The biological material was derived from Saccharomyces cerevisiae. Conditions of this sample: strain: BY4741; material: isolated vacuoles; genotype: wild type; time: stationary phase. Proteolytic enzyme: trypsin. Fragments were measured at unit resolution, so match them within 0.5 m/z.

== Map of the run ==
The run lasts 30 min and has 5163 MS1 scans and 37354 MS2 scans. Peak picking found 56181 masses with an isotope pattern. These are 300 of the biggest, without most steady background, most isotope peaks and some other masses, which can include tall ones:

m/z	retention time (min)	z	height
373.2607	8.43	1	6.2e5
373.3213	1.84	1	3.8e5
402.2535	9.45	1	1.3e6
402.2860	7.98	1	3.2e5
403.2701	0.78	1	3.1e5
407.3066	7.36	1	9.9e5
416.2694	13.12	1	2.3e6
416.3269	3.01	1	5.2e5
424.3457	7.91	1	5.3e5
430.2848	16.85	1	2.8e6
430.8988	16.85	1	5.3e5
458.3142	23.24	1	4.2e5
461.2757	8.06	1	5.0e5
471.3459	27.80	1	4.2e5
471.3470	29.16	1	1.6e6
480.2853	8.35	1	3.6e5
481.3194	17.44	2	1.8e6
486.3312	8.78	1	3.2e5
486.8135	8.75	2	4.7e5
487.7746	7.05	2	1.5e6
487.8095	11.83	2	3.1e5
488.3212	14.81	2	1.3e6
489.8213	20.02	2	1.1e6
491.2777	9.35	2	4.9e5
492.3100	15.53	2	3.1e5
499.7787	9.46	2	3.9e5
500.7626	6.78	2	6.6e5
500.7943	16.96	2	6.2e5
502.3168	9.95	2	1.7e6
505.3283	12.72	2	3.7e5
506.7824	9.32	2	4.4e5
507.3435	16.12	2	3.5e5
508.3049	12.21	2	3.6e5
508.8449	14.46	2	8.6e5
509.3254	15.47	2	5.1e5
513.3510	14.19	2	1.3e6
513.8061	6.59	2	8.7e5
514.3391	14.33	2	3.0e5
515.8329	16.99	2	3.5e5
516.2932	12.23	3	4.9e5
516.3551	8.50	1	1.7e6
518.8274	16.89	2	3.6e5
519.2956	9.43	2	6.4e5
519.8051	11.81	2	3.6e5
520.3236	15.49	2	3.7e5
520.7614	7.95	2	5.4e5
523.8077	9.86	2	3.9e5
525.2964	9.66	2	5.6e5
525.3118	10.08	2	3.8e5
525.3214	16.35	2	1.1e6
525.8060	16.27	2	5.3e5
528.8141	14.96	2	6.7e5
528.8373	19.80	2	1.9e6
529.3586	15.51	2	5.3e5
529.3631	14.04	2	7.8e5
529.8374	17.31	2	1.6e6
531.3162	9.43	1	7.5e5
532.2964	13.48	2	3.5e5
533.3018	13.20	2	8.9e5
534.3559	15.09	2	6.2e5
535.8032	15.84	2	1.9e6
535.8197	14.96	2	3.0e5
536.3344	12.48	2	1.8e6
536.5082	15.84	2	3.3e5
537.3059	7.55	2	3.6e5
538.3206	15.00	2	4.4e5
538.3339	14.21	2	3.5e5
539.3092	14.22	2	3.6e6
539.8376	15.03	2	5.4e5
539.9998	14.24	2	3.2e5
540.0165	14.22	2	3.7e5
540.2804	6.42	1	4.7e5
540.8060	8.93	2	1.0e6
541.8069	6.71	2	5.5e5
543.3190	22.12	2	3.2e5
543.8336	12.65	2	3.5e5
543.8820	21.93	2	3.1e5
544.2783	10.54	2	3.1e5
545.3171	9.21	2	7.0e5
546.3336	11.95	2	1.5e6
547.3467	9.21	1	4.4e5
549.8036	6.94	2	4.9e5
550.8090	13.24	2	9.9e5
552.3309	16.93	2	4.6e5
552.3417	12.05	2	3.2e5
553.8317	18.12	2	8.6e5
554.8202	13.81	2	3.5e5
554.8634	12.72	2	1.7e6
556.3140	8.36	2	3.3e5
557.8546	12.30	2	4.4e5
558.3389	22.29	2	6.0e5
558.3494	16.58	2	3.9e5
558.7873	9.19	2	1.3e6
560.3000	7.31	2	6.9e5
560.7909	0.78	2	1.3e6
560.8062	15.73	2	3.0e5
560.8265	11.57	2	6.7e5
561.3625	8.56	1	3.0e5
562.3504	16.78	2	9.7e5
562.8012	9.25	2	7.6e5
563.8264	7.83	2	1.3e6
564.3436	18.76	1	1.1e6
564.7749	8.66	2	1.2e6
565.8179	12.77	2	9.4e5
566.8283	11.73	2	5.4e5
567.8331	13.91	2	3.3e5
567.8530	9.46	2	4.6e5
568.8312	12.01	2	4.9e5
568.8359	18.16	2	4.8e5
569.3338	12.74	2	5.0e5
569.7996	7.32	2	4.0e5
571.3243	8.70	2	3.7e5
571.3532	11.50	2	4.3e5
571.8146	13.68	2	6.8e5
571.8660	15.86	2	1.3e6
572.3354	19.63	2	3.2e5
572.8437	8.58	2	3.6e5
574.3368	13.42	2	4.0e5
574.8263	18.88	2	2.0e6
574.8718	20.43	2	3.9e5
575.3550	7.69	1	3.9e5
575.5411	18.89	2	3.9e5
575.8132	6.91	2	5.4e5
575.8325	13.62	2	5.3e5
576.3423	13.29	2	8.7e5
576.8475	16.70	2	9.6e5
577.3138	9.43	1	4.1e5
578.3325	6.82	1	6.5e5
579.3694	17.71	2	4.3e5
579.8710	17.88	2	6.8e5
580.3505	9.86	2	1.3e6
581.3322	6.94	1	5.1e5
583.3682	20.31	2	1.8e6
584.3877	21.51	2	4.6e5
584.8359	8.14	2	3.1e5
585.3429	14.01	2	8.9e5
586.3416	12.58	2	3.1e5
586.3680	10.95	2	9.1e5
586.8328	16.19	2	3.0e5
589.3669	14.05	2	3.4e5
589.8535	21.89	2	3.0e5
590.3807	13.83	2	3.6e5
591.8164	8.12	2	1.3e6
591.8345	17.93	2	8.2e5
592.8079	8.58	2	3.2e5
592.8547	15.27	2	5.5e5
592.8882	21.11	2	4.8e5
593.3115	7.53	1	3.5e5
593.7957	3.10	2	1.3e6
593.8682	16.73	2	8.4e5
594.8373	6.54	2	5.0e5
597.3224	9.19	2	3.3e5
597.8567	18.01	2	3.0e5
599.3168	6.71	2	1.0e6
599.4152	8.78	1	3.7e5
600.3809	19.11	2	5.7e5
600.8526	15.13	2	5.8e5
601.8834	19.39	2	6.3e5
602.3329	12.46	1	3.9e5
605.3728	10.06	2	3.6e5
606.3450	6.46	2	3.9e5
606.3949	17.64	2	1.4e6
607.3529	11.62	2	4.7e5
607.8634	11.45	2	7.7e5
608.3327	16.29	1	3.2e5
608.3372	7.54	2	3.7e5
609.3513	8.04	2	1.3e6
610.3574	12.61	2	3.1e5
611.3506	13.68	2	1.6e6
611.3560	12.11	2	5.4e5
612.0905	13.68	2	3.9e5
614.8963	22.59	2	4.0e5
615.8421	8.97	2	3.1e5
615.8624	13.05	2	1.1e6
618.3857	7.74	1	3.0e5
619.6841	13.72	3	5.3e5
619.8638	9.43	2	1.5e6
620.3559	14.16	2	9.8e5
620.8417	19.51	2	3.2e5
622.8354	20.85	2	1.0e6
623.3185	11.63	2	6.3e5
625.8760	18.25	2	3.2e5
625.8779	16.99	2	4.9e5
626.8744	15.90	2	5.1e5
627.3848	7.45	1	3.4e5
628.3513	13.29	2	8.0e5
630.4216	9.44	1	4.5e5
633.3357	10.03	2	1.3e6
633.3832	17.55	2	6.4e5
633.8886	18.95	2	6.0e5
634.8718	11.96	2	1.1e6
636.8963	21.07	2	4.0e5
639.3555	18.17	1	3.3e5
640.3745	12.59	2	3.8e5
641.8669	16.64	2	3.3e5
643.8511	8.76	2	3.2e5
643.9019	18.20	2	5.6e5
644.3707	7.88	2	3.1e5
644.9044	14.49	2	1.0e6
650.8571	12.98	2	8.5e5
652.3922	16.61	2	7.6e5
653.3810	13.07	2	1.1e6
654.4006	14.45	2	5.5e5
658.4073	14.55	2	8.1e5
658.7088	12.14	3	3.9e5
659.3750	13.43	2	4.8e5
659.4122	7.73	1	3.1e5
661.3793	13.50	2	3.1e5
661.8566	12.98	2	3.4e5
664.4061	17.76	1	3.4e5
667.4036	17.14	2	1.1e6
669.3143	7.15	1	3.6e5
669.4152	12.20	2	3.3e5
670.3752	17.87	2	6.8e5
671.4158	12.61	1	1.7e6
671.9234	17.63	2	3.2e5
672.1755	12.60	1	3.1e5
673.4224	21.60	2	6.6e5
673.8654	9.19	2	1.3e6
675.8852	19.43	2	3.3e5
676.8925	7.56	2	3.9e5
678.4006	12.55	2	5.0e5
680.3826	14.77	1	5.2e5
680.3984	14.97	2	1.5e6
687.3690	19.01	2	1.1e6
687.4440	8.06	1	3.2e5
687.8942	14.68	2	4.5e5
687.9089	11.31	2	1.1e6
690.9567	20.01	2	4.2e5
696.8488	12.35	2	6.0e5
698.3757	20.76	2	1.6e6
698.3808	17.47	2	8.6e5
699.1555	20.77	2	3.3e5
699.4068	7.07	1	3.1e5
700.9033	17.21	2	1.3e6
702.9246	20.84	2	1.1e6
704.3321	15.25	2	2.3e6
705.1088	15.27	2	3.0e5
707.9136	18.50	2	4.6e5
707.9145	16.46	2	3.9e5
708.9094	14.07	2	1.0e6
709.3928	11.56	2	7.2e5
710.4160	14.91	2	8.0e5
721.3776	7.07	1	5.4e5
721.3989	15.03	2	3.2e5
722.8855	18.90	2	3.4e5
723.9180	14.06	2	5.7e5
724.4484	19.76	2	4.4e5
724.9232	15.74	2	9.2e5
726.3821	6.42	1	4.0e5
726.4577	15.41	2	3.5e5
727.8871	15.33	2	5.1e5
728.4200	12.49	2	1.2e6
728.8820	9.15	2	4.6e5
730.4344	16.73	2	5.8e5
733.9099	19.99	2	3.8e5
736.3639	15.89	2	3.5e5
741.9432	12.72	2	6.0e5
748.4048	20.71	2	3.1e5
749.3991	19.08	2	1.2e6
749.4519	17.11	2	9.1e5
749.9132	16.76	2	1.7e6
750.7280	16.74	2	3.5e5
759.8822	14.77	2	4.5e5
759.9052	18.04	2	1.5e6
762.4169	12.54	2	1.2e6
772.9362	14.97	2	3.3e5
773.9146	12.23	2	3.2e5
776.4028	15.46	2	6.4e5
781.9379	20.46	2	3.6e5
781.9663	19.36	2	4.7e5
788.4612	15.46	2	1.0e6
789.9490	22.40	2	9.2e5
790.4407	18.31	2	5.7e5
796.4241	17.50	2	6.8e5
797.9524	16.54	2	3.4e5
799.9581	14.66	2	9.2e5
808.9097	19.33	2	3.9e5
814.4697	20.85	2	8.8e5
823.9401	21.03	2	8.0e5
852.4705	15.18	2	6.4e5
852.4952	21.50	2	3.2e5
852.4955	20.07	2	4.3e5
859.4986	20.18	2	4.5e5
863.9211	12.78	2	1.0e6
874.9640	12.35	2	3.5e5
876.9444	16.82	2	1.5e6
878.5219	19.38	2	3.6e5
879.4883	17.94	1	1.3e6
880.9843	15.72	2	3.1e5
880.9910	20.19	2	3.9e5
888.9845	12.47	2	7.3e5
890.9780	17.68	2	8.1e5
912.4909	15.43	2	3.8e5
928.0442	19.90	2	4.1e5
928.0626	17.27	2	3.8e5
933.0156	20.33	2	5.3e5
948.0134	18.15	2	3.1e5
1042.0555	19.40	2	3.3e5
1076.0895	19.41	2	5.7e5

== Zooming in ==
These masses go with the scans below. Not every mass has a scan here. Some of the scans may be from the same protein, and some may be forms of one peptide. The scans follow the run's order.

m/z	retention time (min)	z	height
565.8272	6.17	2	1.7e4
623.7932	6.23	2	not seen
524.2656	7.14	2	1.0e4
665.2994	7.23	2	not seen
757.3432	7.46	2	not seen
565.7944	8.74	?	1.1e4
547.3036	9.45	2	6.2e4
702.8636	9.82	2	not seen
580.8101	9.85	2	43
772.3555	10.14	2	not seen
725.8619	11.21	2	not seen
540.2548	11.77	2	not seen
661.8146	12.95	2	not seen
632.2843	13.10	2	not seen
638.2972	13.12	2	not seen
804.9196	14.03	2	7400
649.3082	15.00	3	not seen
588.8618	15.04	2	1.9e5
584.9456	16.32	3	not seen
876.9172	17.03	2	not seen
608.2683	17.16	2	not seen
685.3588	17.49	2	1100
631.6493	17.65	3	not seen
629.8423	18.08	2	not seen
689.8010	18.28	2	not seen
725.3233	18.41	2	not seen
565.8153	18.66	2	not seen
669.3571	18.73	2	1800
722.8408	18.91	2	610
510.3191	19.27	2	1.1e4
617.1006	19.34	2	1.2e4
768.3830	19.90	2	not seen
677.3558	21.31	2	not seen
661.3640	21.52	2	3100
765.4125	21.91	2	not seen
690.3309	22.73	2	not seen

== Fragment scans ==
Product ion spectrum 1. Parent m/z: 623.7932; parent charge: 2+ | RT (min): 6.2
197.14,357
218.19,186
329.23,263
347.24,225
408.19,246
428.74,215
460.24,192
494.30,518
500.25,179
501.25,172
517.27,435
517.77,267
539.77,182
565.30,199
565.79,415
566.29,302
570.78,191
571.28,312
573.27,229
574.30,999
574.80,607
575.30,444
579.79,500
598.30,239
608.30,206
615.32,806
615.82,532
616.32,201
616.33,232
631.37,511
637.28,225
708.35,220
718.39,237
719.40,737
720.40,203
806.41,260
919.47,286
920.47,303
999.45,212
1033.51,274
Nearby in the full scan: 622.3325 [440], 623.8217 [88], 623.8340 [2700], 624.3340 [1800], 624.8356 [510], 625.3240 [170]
Identified fragments: 218.19 = y2 +AK | 347.24 = y3 +E | 494.30 = y4 +F | 631.37 = y5 +H | 718.39 = y6 +S | 919.47 = y8 +NS | 460.24 = y8++ | 1033.51 = y9 +N | 517.27 = y9++ | 574.30 = y10++ +N | 616.33 = b6 | 329.23 = y3-H2O | 565.30 = y10-H2O++ | 197.14 = b2-NH3 | 598.30 = b6-H2O
Peptide: VNNNSSHFEAK
Certainty: 99%
Runners-up: none in contention
Protein: ATP-dependent bile acid permease (YBT1, P32386)

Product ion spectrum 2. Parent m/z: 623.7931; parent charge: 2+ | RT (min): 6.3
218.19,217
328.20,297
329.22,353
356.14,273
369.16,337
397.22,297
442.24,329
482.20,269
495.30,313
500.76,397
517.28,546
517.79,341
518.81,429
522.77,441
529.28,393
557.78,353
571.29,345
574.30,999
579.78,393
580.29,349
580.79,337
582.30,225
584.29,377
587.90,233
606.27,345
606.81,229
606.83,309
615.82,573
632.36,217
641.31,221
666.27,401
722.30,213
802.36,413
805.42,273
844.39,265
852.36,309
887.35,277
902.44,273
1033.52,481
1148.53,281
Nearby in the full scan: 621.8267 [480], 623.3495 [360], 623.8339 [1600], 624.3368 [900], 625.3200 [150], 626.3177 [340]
The same precursor as scan 1 and at about the same time. The peaks in common include scan 1's y2, y9, y9++ and y10++.
Identified fragments: 218.19 = y2 +AK | 805.42 = y7 | 1033.52 = y9 +NN | 517.28 = y9++ | 574.30 = y10++ +N | 328.20 = b3 +VNN | 442.24 = b4 +N | 529.28 = b5 +S | 902.44 = y8-NH3
Peptide: VNNNSSHFEAK
Certainty: 99%
Runners-up: none in contention
Protein: ATP-dependent bile acid permease (YBT1, P32386)

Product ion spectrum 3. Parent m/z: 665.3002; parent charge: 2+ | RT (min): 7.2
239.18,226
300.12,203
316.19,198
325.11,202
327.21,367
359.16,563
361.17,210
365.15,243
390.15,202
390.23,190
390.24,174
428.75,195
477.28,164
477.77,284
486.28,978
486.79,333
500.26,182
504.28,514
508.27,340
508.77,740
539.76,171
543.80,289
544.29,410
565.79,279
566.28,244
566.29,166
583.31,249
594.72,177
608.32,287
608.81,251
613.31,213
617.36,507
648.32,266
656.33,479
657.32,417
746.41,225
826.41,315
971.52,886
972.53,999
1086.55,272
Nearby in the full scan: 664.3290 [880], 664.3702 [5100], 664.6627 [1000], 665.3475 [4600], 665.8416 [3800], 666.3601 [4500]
Identified fragments: 390.15 = y3 +DQK | 504.28 = y4 +N | 617.36 = y5 +I | 746.41 = y6 +E | 971.52 = y8 +PQ | 1086.55 = y9 +D | 543.80 = y9++ | 608.32 = y10++ +E | 359.16 = b3 +NED | 826.41 = b7 | 428.75 = y7-H2O++ | 477.28 = y8-H2O++ | 566.28 = b5-H2O | 486.28 = y8++ or y4-H2O | 656.33 = precursor-H2O++
Peptide: NEDPQEINDQK
Certainty: 99%
Runners-up: none in contention
Protein: ATP-dependent bile acid permease (YBT1, P32386)

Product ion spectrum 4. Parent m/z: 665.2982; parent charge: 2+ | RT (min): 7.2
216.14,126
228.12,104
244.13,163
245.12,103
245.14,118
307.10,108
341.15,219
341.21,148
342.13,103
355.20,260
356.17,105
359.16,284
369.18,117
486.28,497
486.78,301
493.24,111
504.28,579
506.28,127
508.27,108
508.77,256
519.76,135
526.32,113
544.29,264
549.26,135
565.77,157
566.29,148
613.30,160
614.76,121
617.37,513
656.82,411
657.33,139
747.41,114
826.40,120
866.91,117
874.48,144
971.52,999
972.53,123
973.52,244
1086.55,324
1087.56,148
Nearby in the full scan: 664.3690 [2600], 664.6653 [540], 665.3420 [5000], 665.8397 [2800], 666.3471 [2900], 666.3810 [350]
The same precursor as scan 3 and at about the same time. Recurring here: scan 3's b3, b7, y4, y5, y8 and y9.
Identified fragments: 504.28 = y4 | 617.37 = y5 +I | 874.48 = y7 +QE | 971.52 = y8 +P | 1086.55 = y9 +D | 244.13 = b2 +NE | 359.16 = b3 +D | 826.40 = b7 | 341.15 = b3-H2O | 566.29 = b5-H2O | 216.14 = a2 | 486.28 = y8++ or y4-H2O | 972.53 = y8 M+1 | 1087.56 = y9 M+1
Peptide: NEDPQEINDQK
Certainty: 99%
Runners-up: none in contention
Protein: ATP-dependent bile acid permease (YBT1, P32386)

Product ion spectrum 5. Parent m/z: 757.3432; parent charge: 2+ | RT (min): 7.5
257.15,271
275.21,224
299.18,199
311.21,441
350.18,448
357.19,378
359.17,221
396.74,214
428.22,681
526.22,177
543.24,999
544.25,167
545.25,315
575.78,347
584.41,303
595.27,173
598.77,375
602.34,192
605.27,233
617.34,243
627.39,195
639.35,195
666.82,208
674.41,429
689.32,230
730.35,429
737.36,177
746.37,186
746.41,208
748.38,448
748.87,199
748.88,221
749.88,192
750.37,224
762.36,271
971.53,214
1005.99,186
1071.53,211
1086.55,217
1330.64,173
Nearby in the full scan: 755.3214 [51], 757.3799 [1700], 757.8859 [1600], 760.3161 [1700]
Relative to scan 3, this peptide measures about 184.09 Da heavier. Recurring here: that scan's y5, y6, y8 and y9. Moved by the same mass: that scan's b3 to 543.24 (b5 here).
Identified fragments: 275.21 = y2 +QK | 617.34 = y5 +IND | 746.41 = y6 +E | 971.53 = y8 +PQ | 1086.55 = y9 +D | 299.18 = b3 +PSN | 428.22 = b4 +E | 543.24 = b5 +D | 257.15 = y2-H2O | 526.22 = b5-NH3 | 750.37 = b7-H2O | 748.38 = precursor-H2O++ | 544.25 = b5 M+1
Peptide: PSNEDPQEINDQK
Certainty: 99%
Runners-up: none in contention
Protein: ATP-dependent bile acid permease (YBT1, P32386)

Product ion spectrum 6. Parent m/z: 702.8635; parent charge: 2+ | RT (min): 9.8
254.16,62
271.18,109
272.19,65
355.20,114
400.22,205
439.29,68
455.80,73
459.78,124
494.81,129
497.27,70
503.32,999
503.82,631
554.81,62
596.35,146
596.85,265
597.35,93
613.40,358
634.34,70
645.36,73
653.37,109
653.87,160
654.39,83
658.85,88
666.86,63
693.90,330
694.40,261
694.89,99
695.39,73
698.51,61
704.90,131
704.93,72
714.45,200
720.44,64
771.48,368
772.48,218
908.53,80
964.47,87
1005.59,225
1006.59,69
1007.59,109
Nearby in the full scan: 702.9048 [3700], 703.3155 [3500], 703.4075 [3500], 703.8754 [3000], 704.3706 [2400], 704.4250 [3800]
Identified fragments: 613.40 = y5 | 714.45 = y6 +T | 771.48 = y7 +G | 908.53 = y8 +H | 1005.59 = y9 +P | 503.32 = y9++ | 653.37 = y12++ +NGE | 271.18 = b3 +VNG | 400.22 = b4 +E | 497.27 = b5 +P | 634.34 = b6 +H | 254.16 = b3-NH3 | 596.35 = y5-NH3 or y11++ | 693.90 = precursor-H2O++ | 772.48 = y7 M+1 | 1006.59 = y9 M+1
Peptide: VNGEPHGTPEIVR
Certainty: 99%
Runners-up: none in contention
Protein: ATP-dependent bile acid permease (YBT1, P32386)

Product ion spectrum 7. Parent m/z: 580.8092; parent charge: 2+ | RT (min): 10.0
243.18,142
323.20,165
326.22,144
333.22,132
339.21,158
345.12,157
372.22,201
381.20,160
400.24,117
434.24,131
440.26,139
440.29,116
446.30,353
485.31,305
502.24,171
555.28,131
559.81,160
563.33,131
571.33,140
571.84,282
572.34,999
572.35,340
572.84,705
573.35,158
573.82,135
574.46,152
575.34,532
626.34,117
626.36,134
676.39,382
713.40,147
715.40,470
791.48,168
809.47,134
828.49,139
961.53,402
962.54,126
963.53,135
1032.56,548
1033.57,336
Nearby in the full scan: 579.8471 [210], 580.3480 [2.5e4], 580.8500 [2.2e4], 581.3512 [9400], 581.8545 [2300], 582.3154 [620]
Identified fragments: 333.22 = y3 +GEK | 446.30 = y4 +I | 575.34 = y5 +E | 676.39 = y6 +T | 961.53 = y9 +GDL | 1032.56 = y10 +A | 372.22 = b4 | 485.31 = b5 +L | 243.18 = b5++ | 715.40 = b7 +TE | 828.49 = b8 +I | 571.84 = precursor-H2O++ | 962.54 = y9 M+1 | 1033.57 = y10 M+1
Peptide: KAGDLTEIGEK
Certainty: 99%
Runners-up: none in contention
Protein: ATP-dependent bile acid permease (YBT1, P32386)

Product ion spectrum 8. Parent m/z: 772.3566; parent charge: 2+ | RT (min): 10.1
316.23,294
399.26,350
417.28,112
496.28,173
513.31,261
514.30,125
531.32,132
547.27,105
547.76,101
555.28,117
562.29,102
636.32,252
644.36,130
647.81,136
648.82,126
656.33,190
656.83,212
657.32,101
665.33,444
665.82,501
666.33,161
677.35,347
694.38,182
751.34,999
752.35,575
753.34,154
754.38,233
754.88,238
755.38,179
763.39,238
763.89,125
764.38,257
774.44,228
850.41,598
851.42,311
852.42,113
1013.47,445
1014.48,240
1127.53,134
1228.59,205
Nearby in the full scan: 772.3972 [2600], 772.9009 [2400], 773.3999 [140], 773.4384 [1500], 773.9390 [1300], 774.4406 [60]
Identified fragments: 636.32 = y5 | 751.34 = y6 +D | 850.41 = y7 +V | 1013.47 = y8 +Y | 1127.53 = y9 +N | 1228.59 = y10 +T | 665.33 = y11++ +T | 316.23 = b3 +TIT | 417.28 = b4 +T | 531.32 = b5 +N | 694.38 = b6 +Y | 555.28 = y9-H2O++ | 656.33 = y11-H2O++ | 399.26 = b4-H2O | 513.31 = b5-H2O | 677.35 = b6-NH3 | 763.39 = precursor-H2O++ | 752.35 = y6 M+1 | 851.42 = y7 M+1 | 1014.48 = y8 M+1
Peptide: TITTNYVDNNC(+57.02)TK
Certainty: 99%
Runners-up: none in contention
Protein: ATP-dependent bile acid permease (YBT1, P32386)

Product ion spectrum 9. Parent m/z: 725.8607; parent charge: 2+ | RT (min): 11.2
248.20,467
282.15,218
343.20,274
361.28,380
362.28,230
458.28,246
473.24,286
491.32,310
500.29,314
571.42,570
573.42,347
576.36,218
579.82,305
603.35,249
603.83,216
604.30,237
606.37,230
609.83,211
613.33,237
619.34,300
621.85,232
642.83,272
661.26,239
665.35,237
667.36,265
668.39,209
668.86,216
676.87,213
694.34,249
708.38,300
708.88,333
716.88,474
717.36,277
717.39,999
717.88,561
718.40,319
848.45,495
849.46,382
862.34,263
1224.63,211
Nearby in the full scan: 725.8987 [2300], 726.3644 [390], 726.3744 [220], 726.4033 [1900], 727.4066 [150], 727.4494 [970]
Identified fragments: 491.32 = y4 | 848.45 = y7 +NEN | 343.20 = b3 +VQD | 603.35 = b5 +FL | 667.36 = y11-H2O++ | 473.24 = b4-NH3 | 716.88 = precursor-H2O++
Peptide: VQDFLNENDTKK
Certainty: 90%
Runners-up: none in contention
Protein: ATP-dependent bile acid permease (YBT1, P32386)

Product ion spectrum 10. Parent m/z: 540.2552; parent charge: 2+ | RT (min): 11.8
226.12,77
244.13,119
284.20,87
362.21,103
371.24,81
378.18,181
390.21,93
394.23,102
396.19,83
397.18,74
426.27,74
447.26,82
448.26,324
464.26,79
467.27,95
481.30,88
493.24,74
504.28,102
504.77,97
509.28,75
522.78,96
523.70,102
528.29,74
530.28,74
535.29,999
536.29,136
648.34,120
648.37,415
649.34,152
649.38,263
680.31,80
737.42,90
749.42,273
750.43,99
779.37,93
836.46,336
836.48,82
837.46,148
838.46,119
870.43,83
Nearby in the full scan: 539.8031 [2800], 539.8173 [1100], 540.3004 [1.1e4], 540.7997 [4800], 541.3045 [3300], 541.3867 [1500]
Identified fragments: 448.26 = y3 +WDK | 535.29 = y4 +S | 648.37 = y5 +I | 749.42 = y6 +T | 836.46 = y7 +S | 244.13 = b2 +EN | 226.12 = b2-H2O | 528.29 = b5-NH3 | 536.29 = y4 M+1 | 649.34 = y5 M+1 | 750.43 = y6 M+1
Peptide: ENSTISWDK
Certainty: 99%
Runners-up: none in contention
Protein: ATP-dependent bile acid permease (YBT1, P32386)

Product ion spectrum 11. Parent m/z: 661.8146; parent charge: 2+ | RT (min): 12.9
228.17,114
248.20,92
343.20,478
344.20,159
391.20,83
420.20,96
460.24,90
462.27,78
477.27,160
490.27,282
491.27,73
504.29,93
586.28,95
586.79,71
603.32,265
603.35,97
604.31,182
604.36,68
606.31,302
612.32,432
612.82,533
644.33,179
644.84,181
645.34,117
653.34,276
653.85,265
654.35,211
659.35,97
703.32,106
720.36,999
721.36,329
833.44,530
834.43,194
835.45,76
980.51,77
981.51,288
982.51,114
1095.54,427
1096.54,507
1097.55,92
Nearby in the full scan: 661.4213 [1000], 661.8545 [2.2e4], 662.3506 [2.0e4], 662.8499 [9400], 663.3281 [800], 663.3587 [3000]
Compared with scan 9, the neutral mass is about 128.09 Da lighter. Recurring here: that scan's b3 and b5. Moved by the same mass: that scan's y7 to 720.36 (y6 here).
Identified fragments: 248.20 = y2 +TK | 477.27 = y4 +ND | 606.31 = y5 +E | 720.36 = y6 +N | 833.44 = y7 +L | 980.51 = y8 +F | 1095.54 = y9 +D | 612.32 = y10++ +Q | 228.17 = b2 +VQ | 343.20 = b3 +D | 490.27 = b4 +F | 603.32 = b5 +L | 460.24 = y4-NH3 | 703.32 = y6-NH3 | 586.28 = b5-NH3 | 462.27 = a4 | 491.27 = b4 M+1 | 721.36 = y6 M+1 | 834.43 = y7 M+1
Peptide: VQDFLNENDTK
Certainty: 99%
Runners-up: none in contention
Protein: ATP-dependent bile acid permease (YBT1, P32386)

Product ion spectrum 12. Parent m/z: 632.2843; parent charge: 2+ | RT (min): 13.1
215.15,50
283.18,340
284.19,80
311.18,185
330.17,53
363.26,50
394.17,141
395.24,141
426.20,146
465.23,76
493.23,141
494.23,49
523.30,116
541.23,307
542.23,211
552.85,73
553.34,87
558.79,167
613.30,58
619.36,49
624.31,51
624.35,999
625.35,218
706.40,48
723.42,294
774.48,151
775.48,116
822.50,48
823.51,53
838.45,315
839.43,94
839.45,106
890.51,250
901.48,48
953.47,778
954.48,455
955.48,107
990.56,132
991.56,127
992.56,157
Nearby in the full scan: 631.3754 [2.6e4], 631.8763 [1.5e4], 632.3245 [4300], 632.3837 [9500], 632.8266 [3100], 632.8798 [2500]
Identified fragments: 395.24 = y3 +YGR | 523.30 = y4 +Q | 624.35 = y5 +T | 723.42 = y6 +V | 838.45 = y7 +D | 953.47 = y8 +D | 558.79 = y9++ +Y | 311.18 = b2 +FY | 426.20 = b3 +D | 541.23 = b4 +D | 215.15 = y2-NH3 | 706.40 = y6-NH3 | 283.18 = a2 | 625.35 = y5 M+1 | 839.43 = y7 M+1 | 954.48 = y8 M+1
Peptide: FYDDVTQYGR
Certainty: 99%
Runners-up: none in contention
Protein: ATP-dependent bile acid permease (YBT1, P32386)

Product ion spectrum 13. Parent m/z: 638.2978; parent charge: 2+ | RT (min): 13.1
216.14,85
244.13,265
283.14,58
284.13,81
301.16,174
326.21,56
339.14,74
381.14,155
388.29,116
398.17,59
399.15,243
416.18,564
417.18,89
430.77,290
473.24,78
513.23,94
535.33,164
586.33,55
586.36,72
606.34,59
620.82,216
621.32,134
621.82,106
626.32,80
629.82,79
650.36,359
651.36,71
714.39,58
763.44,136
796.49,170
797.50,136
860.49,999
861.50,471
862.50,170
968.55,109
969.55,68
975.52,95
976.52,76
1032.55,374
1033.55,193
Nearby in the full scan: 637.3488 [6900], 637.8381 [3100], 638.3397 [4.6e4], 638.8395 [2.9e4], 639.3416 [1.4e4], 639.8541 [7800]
Identified fragments: 388.29 = y3 +LQK | 535.33 = y4 +M(+15.99) | 650.36 = y5 +D | 763.44 = y6 +I | 860.49 = y7 +P | 430.77 = y7++ | 975.52 = y8 +D | 1032.55 = y9 +G | 244.13 = b2 +DQ | 301.16 = b3 +G | 416.18 = b4 +D | 513.23 = b5 +P | 626.32 = b6 +I | 283.14 = b3-H2O | 284.13 = b3-NH3 | 398.17 = b4-H2O | 399.15 = b4-NH3 | 216.14 = a2 | 417.18 = b4 M+1 | 651.36 = y5 M+1 | 861.50 = y7 M+1 | 976.52 = y8 M+1 | 1033.55 = y9 M+1
Peptide: DQGDPIDM(+15.99)LQK
Certainty: 99%
Runners-up: none in contention
Protein: ATP-dependent bile acid permease (YBT1, P32386)

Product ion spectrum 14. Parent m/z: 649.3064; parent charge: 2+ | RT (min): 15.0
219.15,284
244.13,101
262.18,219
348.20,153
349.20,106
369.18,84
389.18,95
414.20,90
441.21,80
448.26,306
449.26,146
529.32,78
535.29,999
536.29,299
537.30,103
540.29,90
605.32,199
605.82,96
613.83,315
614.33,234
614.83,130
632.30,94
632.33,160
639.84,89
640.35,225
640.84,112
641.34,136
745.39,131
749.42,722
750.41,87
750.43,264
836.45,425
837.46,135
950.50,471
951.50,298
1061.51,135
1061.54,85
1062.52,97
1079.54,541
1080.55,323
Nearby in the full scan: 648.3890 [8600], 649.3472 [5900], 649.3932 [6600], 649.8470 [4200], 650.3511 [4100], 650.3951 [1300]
Relative to scan 10, this peptide measures about 218.10 Da heavier. The peaks in common include scan 10's y3, y4, y6 and y7.
Identified fragments: 262.18 = y2 +DK | 448.26 = y3 +W | 535.29 = y4 +S | 749.42 = y6 +TI | 836.45 = y7 +S | 950.50 = y8 +N | 1079.54 = y9 +E | 540.29 = y9++ | 613.83 = y10++ +F | 219.15 = b2 +AF | 348.20 = b3 +E | 244.13 = y2-H2O | 1061.51 = y9-H2O | 632.33 = b6-H2O | 745.39 = b7-H2O | 640.35 = precursor-H2O++ | 536.29 = y4 M+1 | 750.41 = y6 M+1 | 837.46 = y7 M+1 | 951.50 = y8 M+1 | 1080.55 = y9 M+1
Peptide: AFENSTISWDK
Certainty: 99%
Runners-up: none in contention
Protein: ATP-dependent bile acid permease (YBT1, P32386)

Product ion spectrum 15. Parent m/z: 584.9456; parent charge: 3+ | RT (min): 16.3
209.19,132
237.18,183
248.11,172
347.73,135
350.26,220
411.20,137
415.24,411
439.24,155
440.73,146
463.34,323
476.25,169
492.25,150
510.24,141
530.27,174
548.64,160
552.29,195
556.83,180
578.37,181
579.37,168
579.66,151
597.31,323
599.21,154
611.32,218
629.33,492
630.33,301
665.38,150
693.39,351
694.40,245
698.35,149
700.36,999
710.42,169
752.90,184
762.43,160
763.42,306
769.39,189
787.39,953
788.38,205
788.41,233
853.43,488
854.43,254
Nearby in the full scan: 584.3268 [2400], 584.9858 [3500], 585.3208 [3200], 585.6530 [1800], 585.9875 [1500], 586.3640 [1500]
Identified fragments: 415.24 = y4 | 530.27 = y5 +D | 629.33 = y6 +V | 700.36 = y7 +A | 787.39 = y8 +S | 237.18 = b2 +HV | 350.26 = b3 +L | 463.34 = b4 +L | 578.37 = b5 +D | 693.39 = b6 +D | 853.43 = b7 +C(+57.02) | 611.32 = y6-H2O | 769.39 = y8-H2O | 209.19 = a2 | 665.38 = a6 | 788.38 = y8 M+1 | 854.43 = b7 M+1
Peptide: HVLLDDC(+57.02)LSAVDSHTA
Certainty: 99%
Runners-up: none in contention
Protein: ATP-dependent bile acid permease (YBT1, P32386) (or a close relative)

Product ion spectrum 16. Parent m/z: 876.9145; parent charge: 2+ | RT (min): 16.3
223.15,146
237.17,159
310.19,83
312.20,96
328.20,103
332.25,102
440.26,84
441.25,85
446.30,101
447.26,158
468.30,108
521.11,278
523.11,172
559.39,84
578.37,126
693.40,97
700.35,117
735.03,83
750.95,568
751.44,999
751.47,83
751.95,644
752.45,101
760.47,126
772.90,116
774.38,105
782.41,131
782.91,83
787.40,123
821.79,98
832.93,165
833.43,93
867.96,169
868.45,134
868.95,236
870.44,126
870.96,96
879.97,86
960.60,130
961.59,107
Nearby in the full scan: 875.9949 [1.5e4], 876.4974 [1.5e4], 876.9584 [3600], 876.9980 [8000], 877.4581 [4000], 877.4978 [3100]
Same neutral mass as scan 15, at another charge and at about the same time. Shared peaks include that scan's b2, b5, b6, y7 and y8.
Identified fragments: 328.20 = y3 +HTA | 700.35 = y7 | 787.40 = y8 +S | 237.17 = b2 +HV | 578.37 = b5 +LLD | 693.40 = b6 +D | 310.19 = y3-H2O | 332.25 = b3-H2O | 867.96 = precursor-H2O++
Peptide: HVLLDDC(+57.02)LSAVDSHTA
Certainty: 90%
Runners-up: none in contention
Protein: ATP-dependent bile acid permease (YBT1, P32386) (or a close relative)

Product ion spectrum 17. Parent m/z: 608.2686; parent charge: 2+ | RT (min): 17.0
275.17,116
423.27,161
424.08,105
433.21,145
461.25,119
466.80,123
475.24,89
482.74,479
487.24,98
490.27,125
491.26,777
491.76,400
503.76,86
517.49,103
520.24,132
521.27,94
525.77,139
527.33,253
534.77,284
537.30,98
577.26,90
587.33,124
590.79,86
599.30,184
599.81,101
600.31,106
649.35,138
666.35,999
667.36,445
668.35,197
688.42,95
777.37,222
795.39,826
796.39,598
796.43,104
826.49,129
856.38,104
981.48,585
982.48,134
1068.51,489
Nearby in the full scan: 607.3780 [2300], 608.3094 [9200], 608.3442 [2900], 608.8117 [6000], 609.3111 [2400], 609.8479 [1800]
Identified fragments: 423.27 = y3 +FEK | 537.30 = y4 +N | 666.35 = y5 +E | 795.39 = y6 +E | 981.48 = y7 +W | 491.26 = y7++ | 1068.51 = y8 +S | 534.77 = y8++ | 520.24 = y4-NH3 | 649.35 = y5-NH3 | 777.37 = y6-H2O | 599.30 = precursor-H2O++ | 667.36 = y5 M+1 | 982.48 = y7 M+1
Peptide: FSWEENFEK
Certainty: 99%
Runners-up: none in contention
Protein: ATP-dependent bile acid permease (YBT1, P32386)

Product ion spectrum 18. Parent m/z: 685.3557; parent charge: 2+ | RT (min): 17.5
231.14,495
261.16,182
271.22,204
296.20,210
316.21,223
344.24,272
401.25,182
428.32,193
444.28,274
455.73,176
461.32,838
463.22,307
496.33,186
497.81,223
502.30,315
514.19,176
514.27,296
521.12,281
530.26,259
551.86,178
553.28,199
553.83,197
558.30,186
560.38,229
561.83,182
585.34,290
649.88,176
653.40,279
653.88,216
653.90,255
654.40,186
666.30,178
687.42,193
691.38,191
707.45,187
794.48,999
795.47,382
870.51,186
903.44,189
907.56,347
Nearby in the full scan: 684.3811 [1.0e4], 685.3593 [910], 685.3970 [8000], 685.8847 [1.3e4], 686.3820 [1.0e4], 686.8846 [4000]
Identified fragments: 461.32 = y4 | 560.38 = y5 +V | 707.45 = y6 +F | 794.48 = y7 +S | 907.56 = y8 +L | 585.34 = y10++ +DM(+15.99) | 316.21 = b3 +LSD | 463.22 = b4 +M(+15.99) | 344.24 = y3-H2O | 444.28 = y4-NH3 | 558.30 = b5-H2O | 795.47 = y7 M+1
Peptide: LSDM(+15.99)LSFVVQSK
Certainty: 99%
Runners-up: none in contention
Protein: ATP-dependent bile acid permease (YBT1, P32386)

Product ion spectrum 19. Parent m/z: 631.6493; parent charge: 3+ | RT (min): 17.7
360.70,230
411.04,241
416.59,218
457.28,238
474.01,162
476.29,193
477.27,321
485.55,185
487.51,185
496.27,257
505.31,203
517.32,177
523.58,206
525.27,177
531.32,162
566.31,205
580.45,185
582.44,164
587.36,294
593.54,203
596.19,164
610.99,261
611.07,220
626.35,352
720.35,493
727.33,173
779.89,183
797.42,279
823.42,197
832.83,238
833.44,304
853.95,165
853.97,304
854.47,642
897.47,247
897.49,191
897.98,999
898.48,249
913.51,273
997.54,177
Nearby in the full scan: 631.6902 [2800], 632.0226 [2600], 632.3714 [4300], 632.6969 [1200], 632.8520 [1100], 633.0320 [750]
Against scan 11, the neutral mass is about 570.31 Da heavier. The peaks in common include scan 11's y4, y6 and y7. Moved by the same mass, divided by the ion's charge: that scan's b3 to 913.51 (b8 here), y10++ to 897.47 (y15++ here).
Identified fragments: 477.27 = y4 | 720.35 = y6 +NE | 360.70 = y6++ | 833.44 = y7 +L | 797.42 = y13++ | 853.97 = y14++ +L | 897.47 = y15++ +S | 913.51 = b8 | 457.28 = b8++ | 587.36 = b10++ +FL | 823.42 = b14++
Peptide: VSLDRVQDFLNENDTK
Certainty: 99%
Runners-up: none in contention
Protein: ATP-dependent bile acid permease (YBT1, P32386)

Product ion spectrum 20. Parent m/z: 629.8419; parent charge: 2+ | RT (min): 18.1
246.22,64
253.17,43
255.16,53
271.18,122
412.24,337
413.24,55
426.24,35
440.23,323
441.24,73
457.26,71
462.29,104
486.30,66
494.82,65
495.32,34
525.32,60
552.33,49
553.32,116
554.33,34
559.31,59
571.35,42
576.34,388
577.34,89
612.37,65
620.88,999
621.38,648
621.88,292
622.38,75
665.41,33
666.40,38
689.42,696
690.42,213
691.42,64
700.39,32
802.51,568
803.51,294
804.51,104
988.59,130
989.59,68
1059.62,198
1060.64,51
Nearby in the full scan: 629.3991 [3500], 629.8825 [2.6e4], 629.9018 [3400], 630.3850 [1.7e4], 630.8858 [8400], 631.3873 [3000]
Identified fragments: 246.22 = y2 +VK | 462.29 = y4 +DT | 576.34 = y5 +N | 689.42 = y6 +L | 802.51 = y7 +L | 988.59 = y8 +W | 494.82 = y8++ | 1059.62 = y9 +A | 271.18 = b3 +QAA | 457.26 = b4 +W | 559.31 = y5-NH3 | 253.17 = b3-H2O | 440.23 = b4-NH3 | 552.33 = b5-H2O | 553.32 = b5-NH3 | 665.41 = b6-H2O | 666.40 = b6-NH3 | 620.88 = precursor-H2O++ | 441.24 = b4-NH3 M+1 | 554.33 = b5-NH3 M+1 | 577.34 = y5 M+1 | 690.42 = y6 M+1 | 803.51 = y7 M+1 | 989.59 = y8 M+1 | 1060.64 = y9 M+1
Peptide: QAAWLLNDTVK
Certainty: 99%
Runners-up: none in contention
Protein: ATP-dependent bile acid permease (YBT1, P32386)

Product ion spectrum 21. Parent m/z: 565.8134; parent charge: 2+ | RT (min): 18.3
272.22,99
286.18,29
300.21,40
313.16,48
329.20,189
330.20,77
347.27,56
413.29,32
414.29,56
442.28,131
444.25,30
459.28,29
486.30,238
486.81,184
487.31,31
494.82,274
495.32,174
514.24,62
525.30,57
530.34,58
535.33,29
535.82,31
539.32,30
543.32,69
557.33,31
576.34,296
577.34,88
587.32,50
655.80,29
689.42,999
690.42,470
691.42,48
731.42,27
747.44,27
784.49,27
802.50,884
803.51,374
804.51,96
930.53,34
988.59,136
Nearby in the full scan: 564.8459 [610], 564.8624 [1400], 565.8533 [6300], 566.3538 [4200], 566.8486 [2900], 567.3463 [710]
Compared with scan 20, the neutral mass is about 128.06 Da lighter. The peaks in common include scan 20's y5, y6, y7, y8 and y8++. Shifted by that mass: scan 20's b4 to 329.20 (b3 here).
Identified fragments: 347.27 = y3 +TVK | 576.34 = y5 +ND | 689.42 = y6 +L | 802.50 = y7 +L | 988.59 = y8 +W | 494.82 = y8++ | 530.34 = y9++ +A | 329.20 = b3 +AAW | 442.28 = b4 +L | 444.25 = y4-H2O | 414.29 = a4 | 577.34 = y5 M+1 | 690.42 = y6 M+1 | 803.51 = y7 M+1
Peptide: AAWLLNDTVK
Certainty: 99%
Runners-up: none in contention
Protein: ATP-dependent bile acid permease (YBT1, P32386)

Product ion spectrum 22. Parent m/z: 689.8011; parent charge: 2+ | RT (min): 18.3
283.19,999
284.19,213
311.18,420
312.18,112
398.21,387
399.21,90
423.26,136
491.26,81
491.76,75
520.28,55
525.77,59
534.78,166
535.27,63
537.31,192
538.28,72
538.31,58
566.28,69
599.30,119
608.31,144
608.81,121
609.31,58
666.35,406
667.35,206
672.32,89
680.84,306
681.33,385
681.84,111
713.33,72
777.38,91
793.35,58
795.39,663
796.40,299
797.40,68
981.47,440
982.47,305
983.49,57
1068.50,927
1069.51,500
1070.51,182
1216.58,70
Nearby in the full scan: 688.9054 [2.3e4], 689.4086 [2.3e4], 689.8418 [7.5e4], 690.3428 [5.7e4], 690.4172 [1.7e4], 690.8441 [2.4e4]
Relative to scan 17, this peptide measures about 163.07 Da heavier. Shared peaks include that scan's y3, y4, y5, y6, y7, y7++, y8 and y8++.
Identified fragments: 423.26 = y3 +FEK | 537.31 = y4 +N | 666.35 = y5 +E | 795.39 = y6 +E | 981.47 = y7 +W | 491.26 = y7++ | 1068.50 = y8 +S | 534.78 = y8++ | 608.31 = y9++ +F | 311.18 = b2 +YF | 398.21 = b3 +S | 713.33 = b5 +WE | 520.28 = y4-NH3 | 777.38 = y6-H2O | 525.77 = y8-H2O++ | 599.30 = y9-H2O++ | 566.28 = b4-H2O | 283.19 = a2 | 680.84 = precursor-H2O++ | 399.21 = b3 M+1 | 538.28 = y4 M+1 | 667.35 = y5 M+1 | 796.40 = y6 M+1 | 982.47 = y7 M+1 | 1069.51 = y8 M+1
Peptide: YFSWEENFEK
Certainty: 99%
Runners-up: none in contention
Protein: ATP-dependent bile acid permease (YBT1, P32386)

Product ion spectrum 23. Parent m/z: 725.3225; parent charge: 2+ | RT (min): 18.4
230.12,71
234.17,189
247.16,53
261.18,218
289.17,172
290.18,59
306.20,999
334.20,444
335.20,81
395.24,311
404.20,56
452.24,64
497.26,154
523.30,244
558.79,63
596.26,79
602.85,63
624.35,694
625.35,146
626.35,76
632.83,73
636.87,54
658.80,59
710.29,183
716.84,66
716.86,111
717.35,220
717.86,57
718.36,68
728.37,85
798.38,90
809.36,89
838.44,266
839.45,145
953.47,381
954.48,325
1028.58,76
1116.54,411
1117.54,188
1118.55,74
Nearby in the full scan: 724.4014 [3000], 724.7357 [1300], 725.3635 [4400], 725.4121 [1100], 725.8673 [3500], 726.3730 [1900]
Compared with scan 12, this peptide measures about 186.08 Da heavier. Shared peaks include that scan's y3, y4, y5, y7, y8 and y9++. Shifted by that mass: scan 12's b2 to 497.26 (b3 here).
Identified fragments: 395.24 = y3 +YGR | 523.30 = y4 +Q | 624.35 = y5 +T | 838.44 = y7 +DV | 953.47 = y8 +D | 1116.54 = y9 +Y | 558.79 = y9++ | 334.20 = b2 +WF | 497.26 = b3 +Y | 710.29 = b5-NH3 | 809.36 = b6-NH3 | 306.20 = a2 | 798.38 = a6 | 625.35 = y5 M+1 | 839.45 = y7 M+1 | 1117.54 = y9 M+1
Peptide: WFYDDVTQYGR
Certainty: 99%
Runners-up: none in contention
Protein: ATP-dependent bile acid permease (YBT1, P32386)

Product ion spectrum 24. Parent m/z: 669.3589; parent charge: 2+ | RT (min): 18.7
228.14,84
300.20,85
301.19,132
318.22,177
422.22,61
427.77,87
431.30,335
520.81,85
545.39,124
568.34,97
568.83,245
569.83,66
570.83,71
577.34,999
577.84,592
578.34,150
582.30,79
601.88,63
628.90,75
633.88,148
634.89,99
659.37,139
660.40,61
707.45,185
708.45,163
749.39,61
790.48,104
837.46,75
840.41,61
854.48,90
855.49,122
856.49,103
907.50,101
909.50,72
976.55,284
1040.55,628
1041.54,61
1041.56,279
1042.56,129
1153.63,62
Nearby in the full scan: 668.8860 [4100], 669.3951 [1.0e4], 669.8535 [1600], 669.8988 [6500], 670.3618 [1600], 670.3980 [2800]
Identified fragments: 318.22 = y3 +NGK | 431.30 = y4 +L | 707.45 = y6 +YL | 854.48 = y7 +M(+15.99) | 427.77 = y7++ | 1040.55 = y9 +GE | 520.81 = y9++ | 1153.63 = y10 +L | 577.34 = y10++ | 633.88 = y11++ +L | 907.50 = b8 | 300.20 = y3-H2O | 301.19 = y3-NH3 | 837.46 = y7-NH3 | 568.34 = y10-H2O++ | 1041.54 = y9 M+1
Peptide: ALLGEM(+15.99)YLLNGK
Certainty: 99%
Runners-up: none in contention
Protein: ATP-dependent bile acid permease (YBT1, P32386)

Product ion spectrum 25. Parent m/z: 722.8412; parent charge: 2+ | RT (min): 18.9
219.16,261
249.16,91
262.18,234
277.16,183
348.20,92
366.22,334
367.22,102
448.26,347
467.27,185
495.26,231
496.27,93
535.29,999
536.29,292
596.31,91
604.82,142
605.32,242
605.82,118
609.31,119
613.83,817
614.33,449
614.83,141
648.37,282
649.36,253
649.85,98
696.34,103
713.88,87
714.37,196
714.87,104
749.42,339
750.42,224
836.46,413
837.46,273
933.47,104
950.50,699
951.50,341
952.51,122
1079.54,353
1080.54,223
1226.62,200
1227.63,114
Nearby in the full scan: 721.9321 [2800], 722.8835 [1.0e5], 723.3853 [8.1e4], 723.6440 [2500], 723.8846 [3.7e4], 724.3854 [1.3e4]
Against scan 14, the neutral mass is about 147.07 Da heavier. Recurring here: that scan's y2, y3, y4, y6, y7, y8, y9 and y10++. Shifted by that mass: scan 14's b2 to 366.22 (b3 here), b3 to 495.26 (b4 here).
Identified fragments: 262.18 = y2 +DK | 448.26 = y3 +W | 535.29 = y4 +S | 648.37 = y5 +I | 749.42 = y6 +T | 836.46 = y7 +S | 950.50 = y8 +N | 1079.54 = y9 +E | 1226.62 = y10 +F | 613.83 = y10++ | 219.16 = b2 +FA | 366.22 = b3 +F | 495.26 = b4 +E | 609.31 = b5 +N | 696.34 = b6 +S | 933.47 = y8-NH3 | 604.82 = y10-H2O++ | 348.20 = b3-H2O | 467.27 = a4 | 713.88 = precursor-H2O++ | 367.22 = b3 M+1 | 496.27 = b4 M+1 | 536.29 = y4 M+1 | 837.46 = y7 M+1 | 951.50 = y8 M+1 | 1080.54 = y9 M+1 | 1227.63 = y10 M+1
Peptide: FAFENSTISWDK
Certainty: 99%
Runners-up: none in contention
Protein: ATP-dependent bile acid permease (YBT1, P32386)

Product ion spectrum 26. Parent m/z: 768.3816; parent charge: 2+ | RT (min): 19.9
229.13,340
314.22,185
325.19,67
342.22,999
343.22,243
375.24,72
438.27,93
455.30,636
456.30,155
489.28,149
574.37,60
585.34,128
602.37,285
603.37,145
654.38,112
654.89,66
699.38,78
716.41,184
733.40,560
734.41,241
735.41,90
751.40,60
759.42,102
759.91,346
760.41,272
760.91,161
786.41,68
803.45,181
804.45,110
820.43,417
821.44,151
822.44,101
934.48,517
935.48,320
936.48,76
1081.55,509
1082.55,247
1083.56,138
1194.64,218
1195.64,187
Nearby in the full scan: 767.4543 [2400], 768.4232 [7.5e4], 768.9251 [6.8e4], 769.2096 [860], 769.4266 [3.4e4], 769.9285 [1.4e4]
Identified fragments: 375.24 = y3 +EAR | 489.28 = y4 +N | 733.40 = y6 +PF | 820.43 = y7 +S | 934.48 = y8 +N | 1081.55 = y9 +F | 1194.64 = y10 +L | 654.38 = y11++ +I | 229.13 = b2 +NN | 342.22 = b3 +I | 455.30 = b4 +L | 602.37 = b5 +F | 716.41 = b6 +N | 803.45 = b7 +S | 325.19 = b3-NH3 | 438.27 = b4-NH3 | 585.34 = b5-NH3 | 699.38 = b6-NH3 | 786.41 = b7-NH3 | 314.22 = a3 | 574.37 = a5 | 759.42 = precursor-H2O++ | 456.30 = b4 M+1 | 603.37 = b5 M+1 | 734.41 = y6 M+1 | 804.45 = b7 M+1 | 821.44 = y7 M+1 | 935.48 = y8 M+1 | 1082.55 = y9 M+1 | 1195.64 = y10 M+1
Peptide: NNILFNSPFNEAR
Certainty: 99%
Runners-up: none in contention
Protein: ATP-dependent bile acid permease (YBT1, P32386)

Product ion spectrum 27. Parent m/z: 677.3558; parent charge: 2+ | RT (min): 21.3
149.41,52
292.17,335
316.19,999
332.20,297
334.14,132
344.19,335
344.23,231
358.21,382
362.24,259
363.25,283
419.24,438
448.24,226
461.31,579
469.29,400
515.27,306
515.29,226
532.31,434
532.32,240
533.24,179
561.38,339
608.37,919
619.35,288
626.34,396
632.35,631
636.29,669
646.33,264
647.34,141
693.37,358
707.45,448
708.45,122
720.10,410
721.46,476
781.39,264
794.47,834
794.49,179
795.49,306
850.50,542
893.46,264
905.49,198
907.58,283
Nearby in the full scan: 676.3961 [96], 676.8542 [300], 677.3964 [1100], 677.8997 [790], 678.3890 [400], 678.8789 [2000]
Relative to scan 18, the neutral mass is about 16.00 Da lighter. The peaks in common include that scan's b3, y4, y6, y7 and y8.
Identified fragments: 362.24 = y3 +QSK | 461.31 = y4 +V | 707.45 = y6 +FV | 794.47 = y7 +S | 907.58 = y8 +L | 316.19 = b3 +LSD | 647.34 = b6 +MLS | 893.46 = b8 +FV | 344.23 = y3-H2O | 419.24 = a4 | 532.31 = a5 | 619.35 = a6 | 708.45 = y6 M+1
Peptide: LSDMLSFVVQSK
Certainty: 99%
Runners-up: none in contention
Protein: ATP-dependent bile acid permease (YBT1, P32386)

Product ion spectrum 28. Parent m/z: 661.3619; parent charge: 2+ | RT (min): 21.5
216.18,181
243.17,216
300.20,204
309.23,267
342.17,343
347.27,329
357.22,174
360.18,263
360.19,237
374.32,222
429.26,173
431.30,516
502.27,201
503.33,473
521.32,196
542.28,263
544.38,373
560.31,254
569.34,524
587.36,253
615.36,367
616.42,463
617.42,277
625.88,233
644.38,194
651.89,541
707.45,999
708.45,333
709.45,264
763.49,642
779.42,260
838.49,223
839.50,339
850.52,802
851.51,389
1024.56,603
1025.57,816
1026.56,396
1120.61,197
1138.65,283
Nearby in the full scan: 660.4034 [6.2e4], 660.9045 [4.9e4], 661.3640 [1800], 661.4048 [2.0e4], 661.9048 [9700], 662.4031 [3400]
Against scan 24, this peptide measures about 15.99 Da lighter. Recurring here: scan 24's y4 and y6. Shifted by that mass, divided by the ion's charge: scan 24's y7 to 838.49, y9 to 1024.56, y10++ to 569.34, y11++ to 625.88.
Identified fragments: 431.30 = y4 | 544.38 = y5 +L | 707.45 = y6 +Y | 838.49 = y7 +M | 1024.56 = y9 +GE | 569.34 = y10++ +L | 625.88 = y11++ +L | 615.36 = b6 | 300.20 = y3-H2O | 1120.61 = y10-NH3 | 560.31 = y10-H2O++ | 587.36 = a6 | 651.89 = precursor-H2O++ | 708.45 = y6 M+1
Peptide: ALLGEMYLLNGK
Certainty: 99%
Runners-up: none in contention
Protein: ATP-dependent bile acid permease (YBT1, P32386)

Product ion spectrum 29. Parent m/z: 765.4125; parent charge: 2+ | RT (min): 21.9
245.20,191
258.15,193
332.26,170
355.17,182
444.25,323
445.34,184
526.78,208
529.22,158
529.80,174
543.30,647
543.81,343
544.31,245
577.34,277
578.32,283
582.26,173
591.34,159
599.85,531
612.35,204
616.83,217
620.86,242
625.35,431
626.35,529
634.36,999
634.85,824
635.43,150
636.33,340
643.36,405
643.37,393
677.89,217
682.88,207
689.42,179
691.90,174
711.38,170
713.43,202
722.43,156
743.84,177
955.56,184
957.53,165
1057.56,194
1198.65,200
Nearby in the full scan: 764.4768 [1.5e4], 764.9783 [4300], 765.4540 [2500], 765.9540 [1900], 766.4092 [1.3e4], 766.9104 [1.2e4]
Identified fragments: 245.20 = y2 +LL | 332.26 = y3 +S | 543.81 = y9++ | 444.25 = b4 | 713.43 = b6 +IR | 543.30 = b9++ +ENE | 1198.65 = b10 +L | 599.85 = b10++ | 643.36 = b11++ +S | 955.56 = y8-H2O | 529.22 = a5 | 1057.56 = a9
Peptide: DINTIRENELSLL
Certainty: 60%
Runners-up: none in contention
Protein: ATP-dependent bile acid permease (YBT1, P32386), if the peptide is right

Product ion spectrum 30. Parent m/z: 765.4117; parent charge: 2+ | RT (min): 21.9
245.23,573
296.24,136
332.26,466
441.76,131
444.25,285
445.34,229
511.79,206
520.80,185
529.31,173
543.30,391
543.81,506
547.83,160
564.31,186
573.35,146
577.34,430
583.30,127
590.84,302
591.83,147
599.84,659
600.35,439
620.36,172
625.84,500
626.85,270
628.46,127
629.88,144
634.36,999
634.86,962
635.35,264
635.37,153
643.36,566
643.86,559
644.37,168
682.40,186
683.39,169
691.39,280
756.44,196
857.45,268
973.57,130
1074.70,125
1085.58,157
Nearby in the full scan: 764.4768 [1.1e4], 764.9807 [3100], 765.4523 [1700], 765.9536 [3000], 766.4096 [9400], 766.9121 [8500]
Identified fragments: 245.23 = y2 +LL | 332.26 = y3 +S | 973.57 = y8 | 543.81 = y9++ +I | 444.25 = b4 | 1085.58 = b9 | 543.30 = b9++ | 599.84 = b10++ +L | 643.36 = b11++ +S | 529.31 = a5 | 756.44 = precursor-H2O++
Peptide: DINTIRENELSLL
Certainty: 55%
Runners-up: none in contention
Protein: ATP-dependent bile acid permease (YBT1, P32386), if the peptide is right

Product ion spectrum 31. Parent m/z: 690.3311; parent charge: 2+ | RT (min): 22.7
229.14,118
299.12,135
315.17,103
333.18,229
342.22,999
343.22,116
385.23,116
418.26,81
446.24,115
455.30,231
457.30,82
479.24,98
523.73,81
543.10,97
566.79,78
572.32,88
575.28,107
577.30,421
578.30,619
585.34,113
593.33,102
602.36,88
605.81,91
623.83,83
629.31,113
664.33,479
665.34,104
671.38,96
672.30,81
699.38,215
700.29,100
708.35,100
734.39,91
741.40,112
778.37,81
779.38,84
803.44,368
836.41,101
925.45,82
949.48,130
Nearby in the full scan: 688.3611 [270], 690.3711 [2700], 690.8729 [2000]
Compared with scan 26, the neutral mass is about 156.10 Da lighter. The peaks in common include that scan's b2, b3, b4, b5 and b7. Shifted by that mass: scan 26's y4 to 333.18 (y3 here), y6 to 577.30 (y5 here), y7 to 664.33 (y6 here), y8 to 778.37 (y7 here), y9 to 925.45 (y8 here).
Identified fragments: 333.18 = y3 +NEA | 577.30 = y5 +PF | 664.33 = y6 +S | 778.37 = y7 +N | 925.45 = y8 +F | 229.14 = b2 +NN | 342.22 = b3 +I | 455.30 = b4 +L | 602.36 = b5 +F | 803.44 = b7 +NS | 315.17 = y3-H2O | 585.34 = b5-NH3 | 699.38 = b6-NH3 | 665.34 = y6 M+1 | 700.29 = b6-NH3 M+1
Peptide: NNILFNSPFNEA
Certainty: 99%
Runners-up: none in contention
Protein: ATP-dependent bile acid permease (YBT1, P32386)

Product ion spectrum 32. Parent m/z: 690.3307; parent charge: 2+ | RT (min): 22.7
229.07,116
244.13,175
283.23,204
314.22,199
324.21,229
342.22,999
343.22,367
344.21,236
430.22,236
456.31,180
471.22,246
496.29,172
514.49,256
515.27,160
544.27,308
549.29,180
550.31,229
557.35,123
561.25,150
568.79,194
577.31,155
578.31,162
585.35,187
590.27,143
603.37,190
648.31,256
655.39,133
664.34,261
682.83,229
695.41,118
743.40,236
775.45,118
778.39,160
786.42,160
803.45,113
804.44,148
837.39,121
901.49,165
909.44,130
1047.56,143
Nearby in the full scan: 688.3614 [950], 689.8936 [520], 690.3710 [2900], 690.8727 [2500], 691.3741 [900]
The same precursor as scan 31 and at about the same time. Recurring here: that scan's b2, b3, b7, y5, y6 and y7.
Identified fragments: 577.31 = y5 | 664.34 = y6 +S | 778.39 = y7 +N | 229.07 = b2 +NN | 342.22 = b3 +I | 803.45 = b7 | 1047.56 = b9 +PF | 324.21 = b3-H2O | 585.35 = b5-NH3 | 786.42 = b7-NH3 | 314.22 = a3
Peptide: NNILFNSPFNEA
Certainty: 99%
Runners-up: none in contention
Protein: ATP-dependent bile acid permease (YBT1, P32386)

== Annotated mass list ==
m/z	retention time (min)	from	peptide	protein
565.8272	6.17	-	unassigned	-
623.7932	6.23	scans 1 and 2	VNNNSSHFEAK	YBT1
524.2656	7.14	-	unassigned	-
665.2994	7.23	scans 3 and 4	NEDPQEINDQK	YBT1
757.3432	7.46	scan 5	PSNEDPQEINDQK	YBT1
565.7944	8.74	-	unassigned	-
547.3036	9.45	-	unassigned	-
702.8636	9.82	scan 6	VNGEPHGTPEIVR	YBT1
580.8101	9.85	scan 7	KAGDLTEIGEK	YBT1
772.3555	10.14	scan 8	TITTNYVDNNC(+57.02)TK	YBT1
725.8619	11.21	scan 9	VQDFLNENDTKK	YBT1
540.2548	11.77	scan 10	ENSTISWDK	YBT1
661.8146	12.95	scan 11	VQDFLNENDTK	YBT1
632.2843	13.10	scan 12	FYDDVTQYGR	YBT1
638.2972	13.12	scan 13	DQGDPIDM(+15.99)LQK	YBT1
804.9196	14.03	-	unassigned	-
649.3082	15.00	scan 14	AFENSTISWDK	YBT1
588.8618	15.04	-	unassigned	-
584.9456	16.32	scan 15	HVLLDDC(+57.02)LSAVDSHTA	YBT1 (or a close relative)
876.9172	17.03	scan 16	HVLLDDC(+57.02)LSAVDSHTA	YBT1 (or a close relative)
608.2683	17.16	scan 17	FSWEENFEK	YBT1
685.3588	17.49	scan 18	LSDM(+15.99)LSFVVQSK	YBT1
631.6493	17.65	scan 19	VSLDRVQDFLNENDTK	YBT1
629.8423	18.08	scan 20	QAAWLLNDTVK	YBT1
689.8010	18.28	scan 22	YFSWEENFEK	YBT1
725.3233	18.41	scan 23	WFYDDVTQYGR	YBT1
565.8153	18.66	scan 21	AAWLLNDTVK	YBT1
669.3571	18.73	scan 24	ALLGEM(+15.99)YLLNGK	YBT1
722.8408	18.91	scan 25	FAFENSTISWDK	YBT1
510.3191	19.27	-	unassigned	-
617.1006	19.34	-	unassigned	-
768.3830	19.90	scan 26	NNILFNSPFNEAR	YBT1
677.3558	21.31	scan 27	LSDMLSFVVQSK	YBT1
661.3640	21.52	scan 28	ALLGEMYLLNGK	YBT1
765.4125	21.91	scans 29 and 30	DINTIRENELSLL (uncertain)	YBT1, if the peptide is right
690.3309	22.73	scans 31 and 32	NNILFNSPFNEA	YBT1

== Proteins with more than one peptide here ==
- Scans 1, 2, 3, 4, 5, 6, 7, 8, 9, 10, 11, 12, 13, 14, 15, 16, 17, 18, 19, 20, 21, 22, 23, 24, 25, 26, 27, 28, 31 and 32: 24 peptides of ATP-dependent bile acid permease (YBT1, P32386). These scans cover residues 15-25, 88-100, 118-130, 449-461, 572-581, 653-681, 694-705, 741-752, 780-803, 821-831, 855-870, 915-925 and 969-979 of its 1661 residues. 1 of the peptides could also come from a close relative. Scans 29 and 30 may belong here too.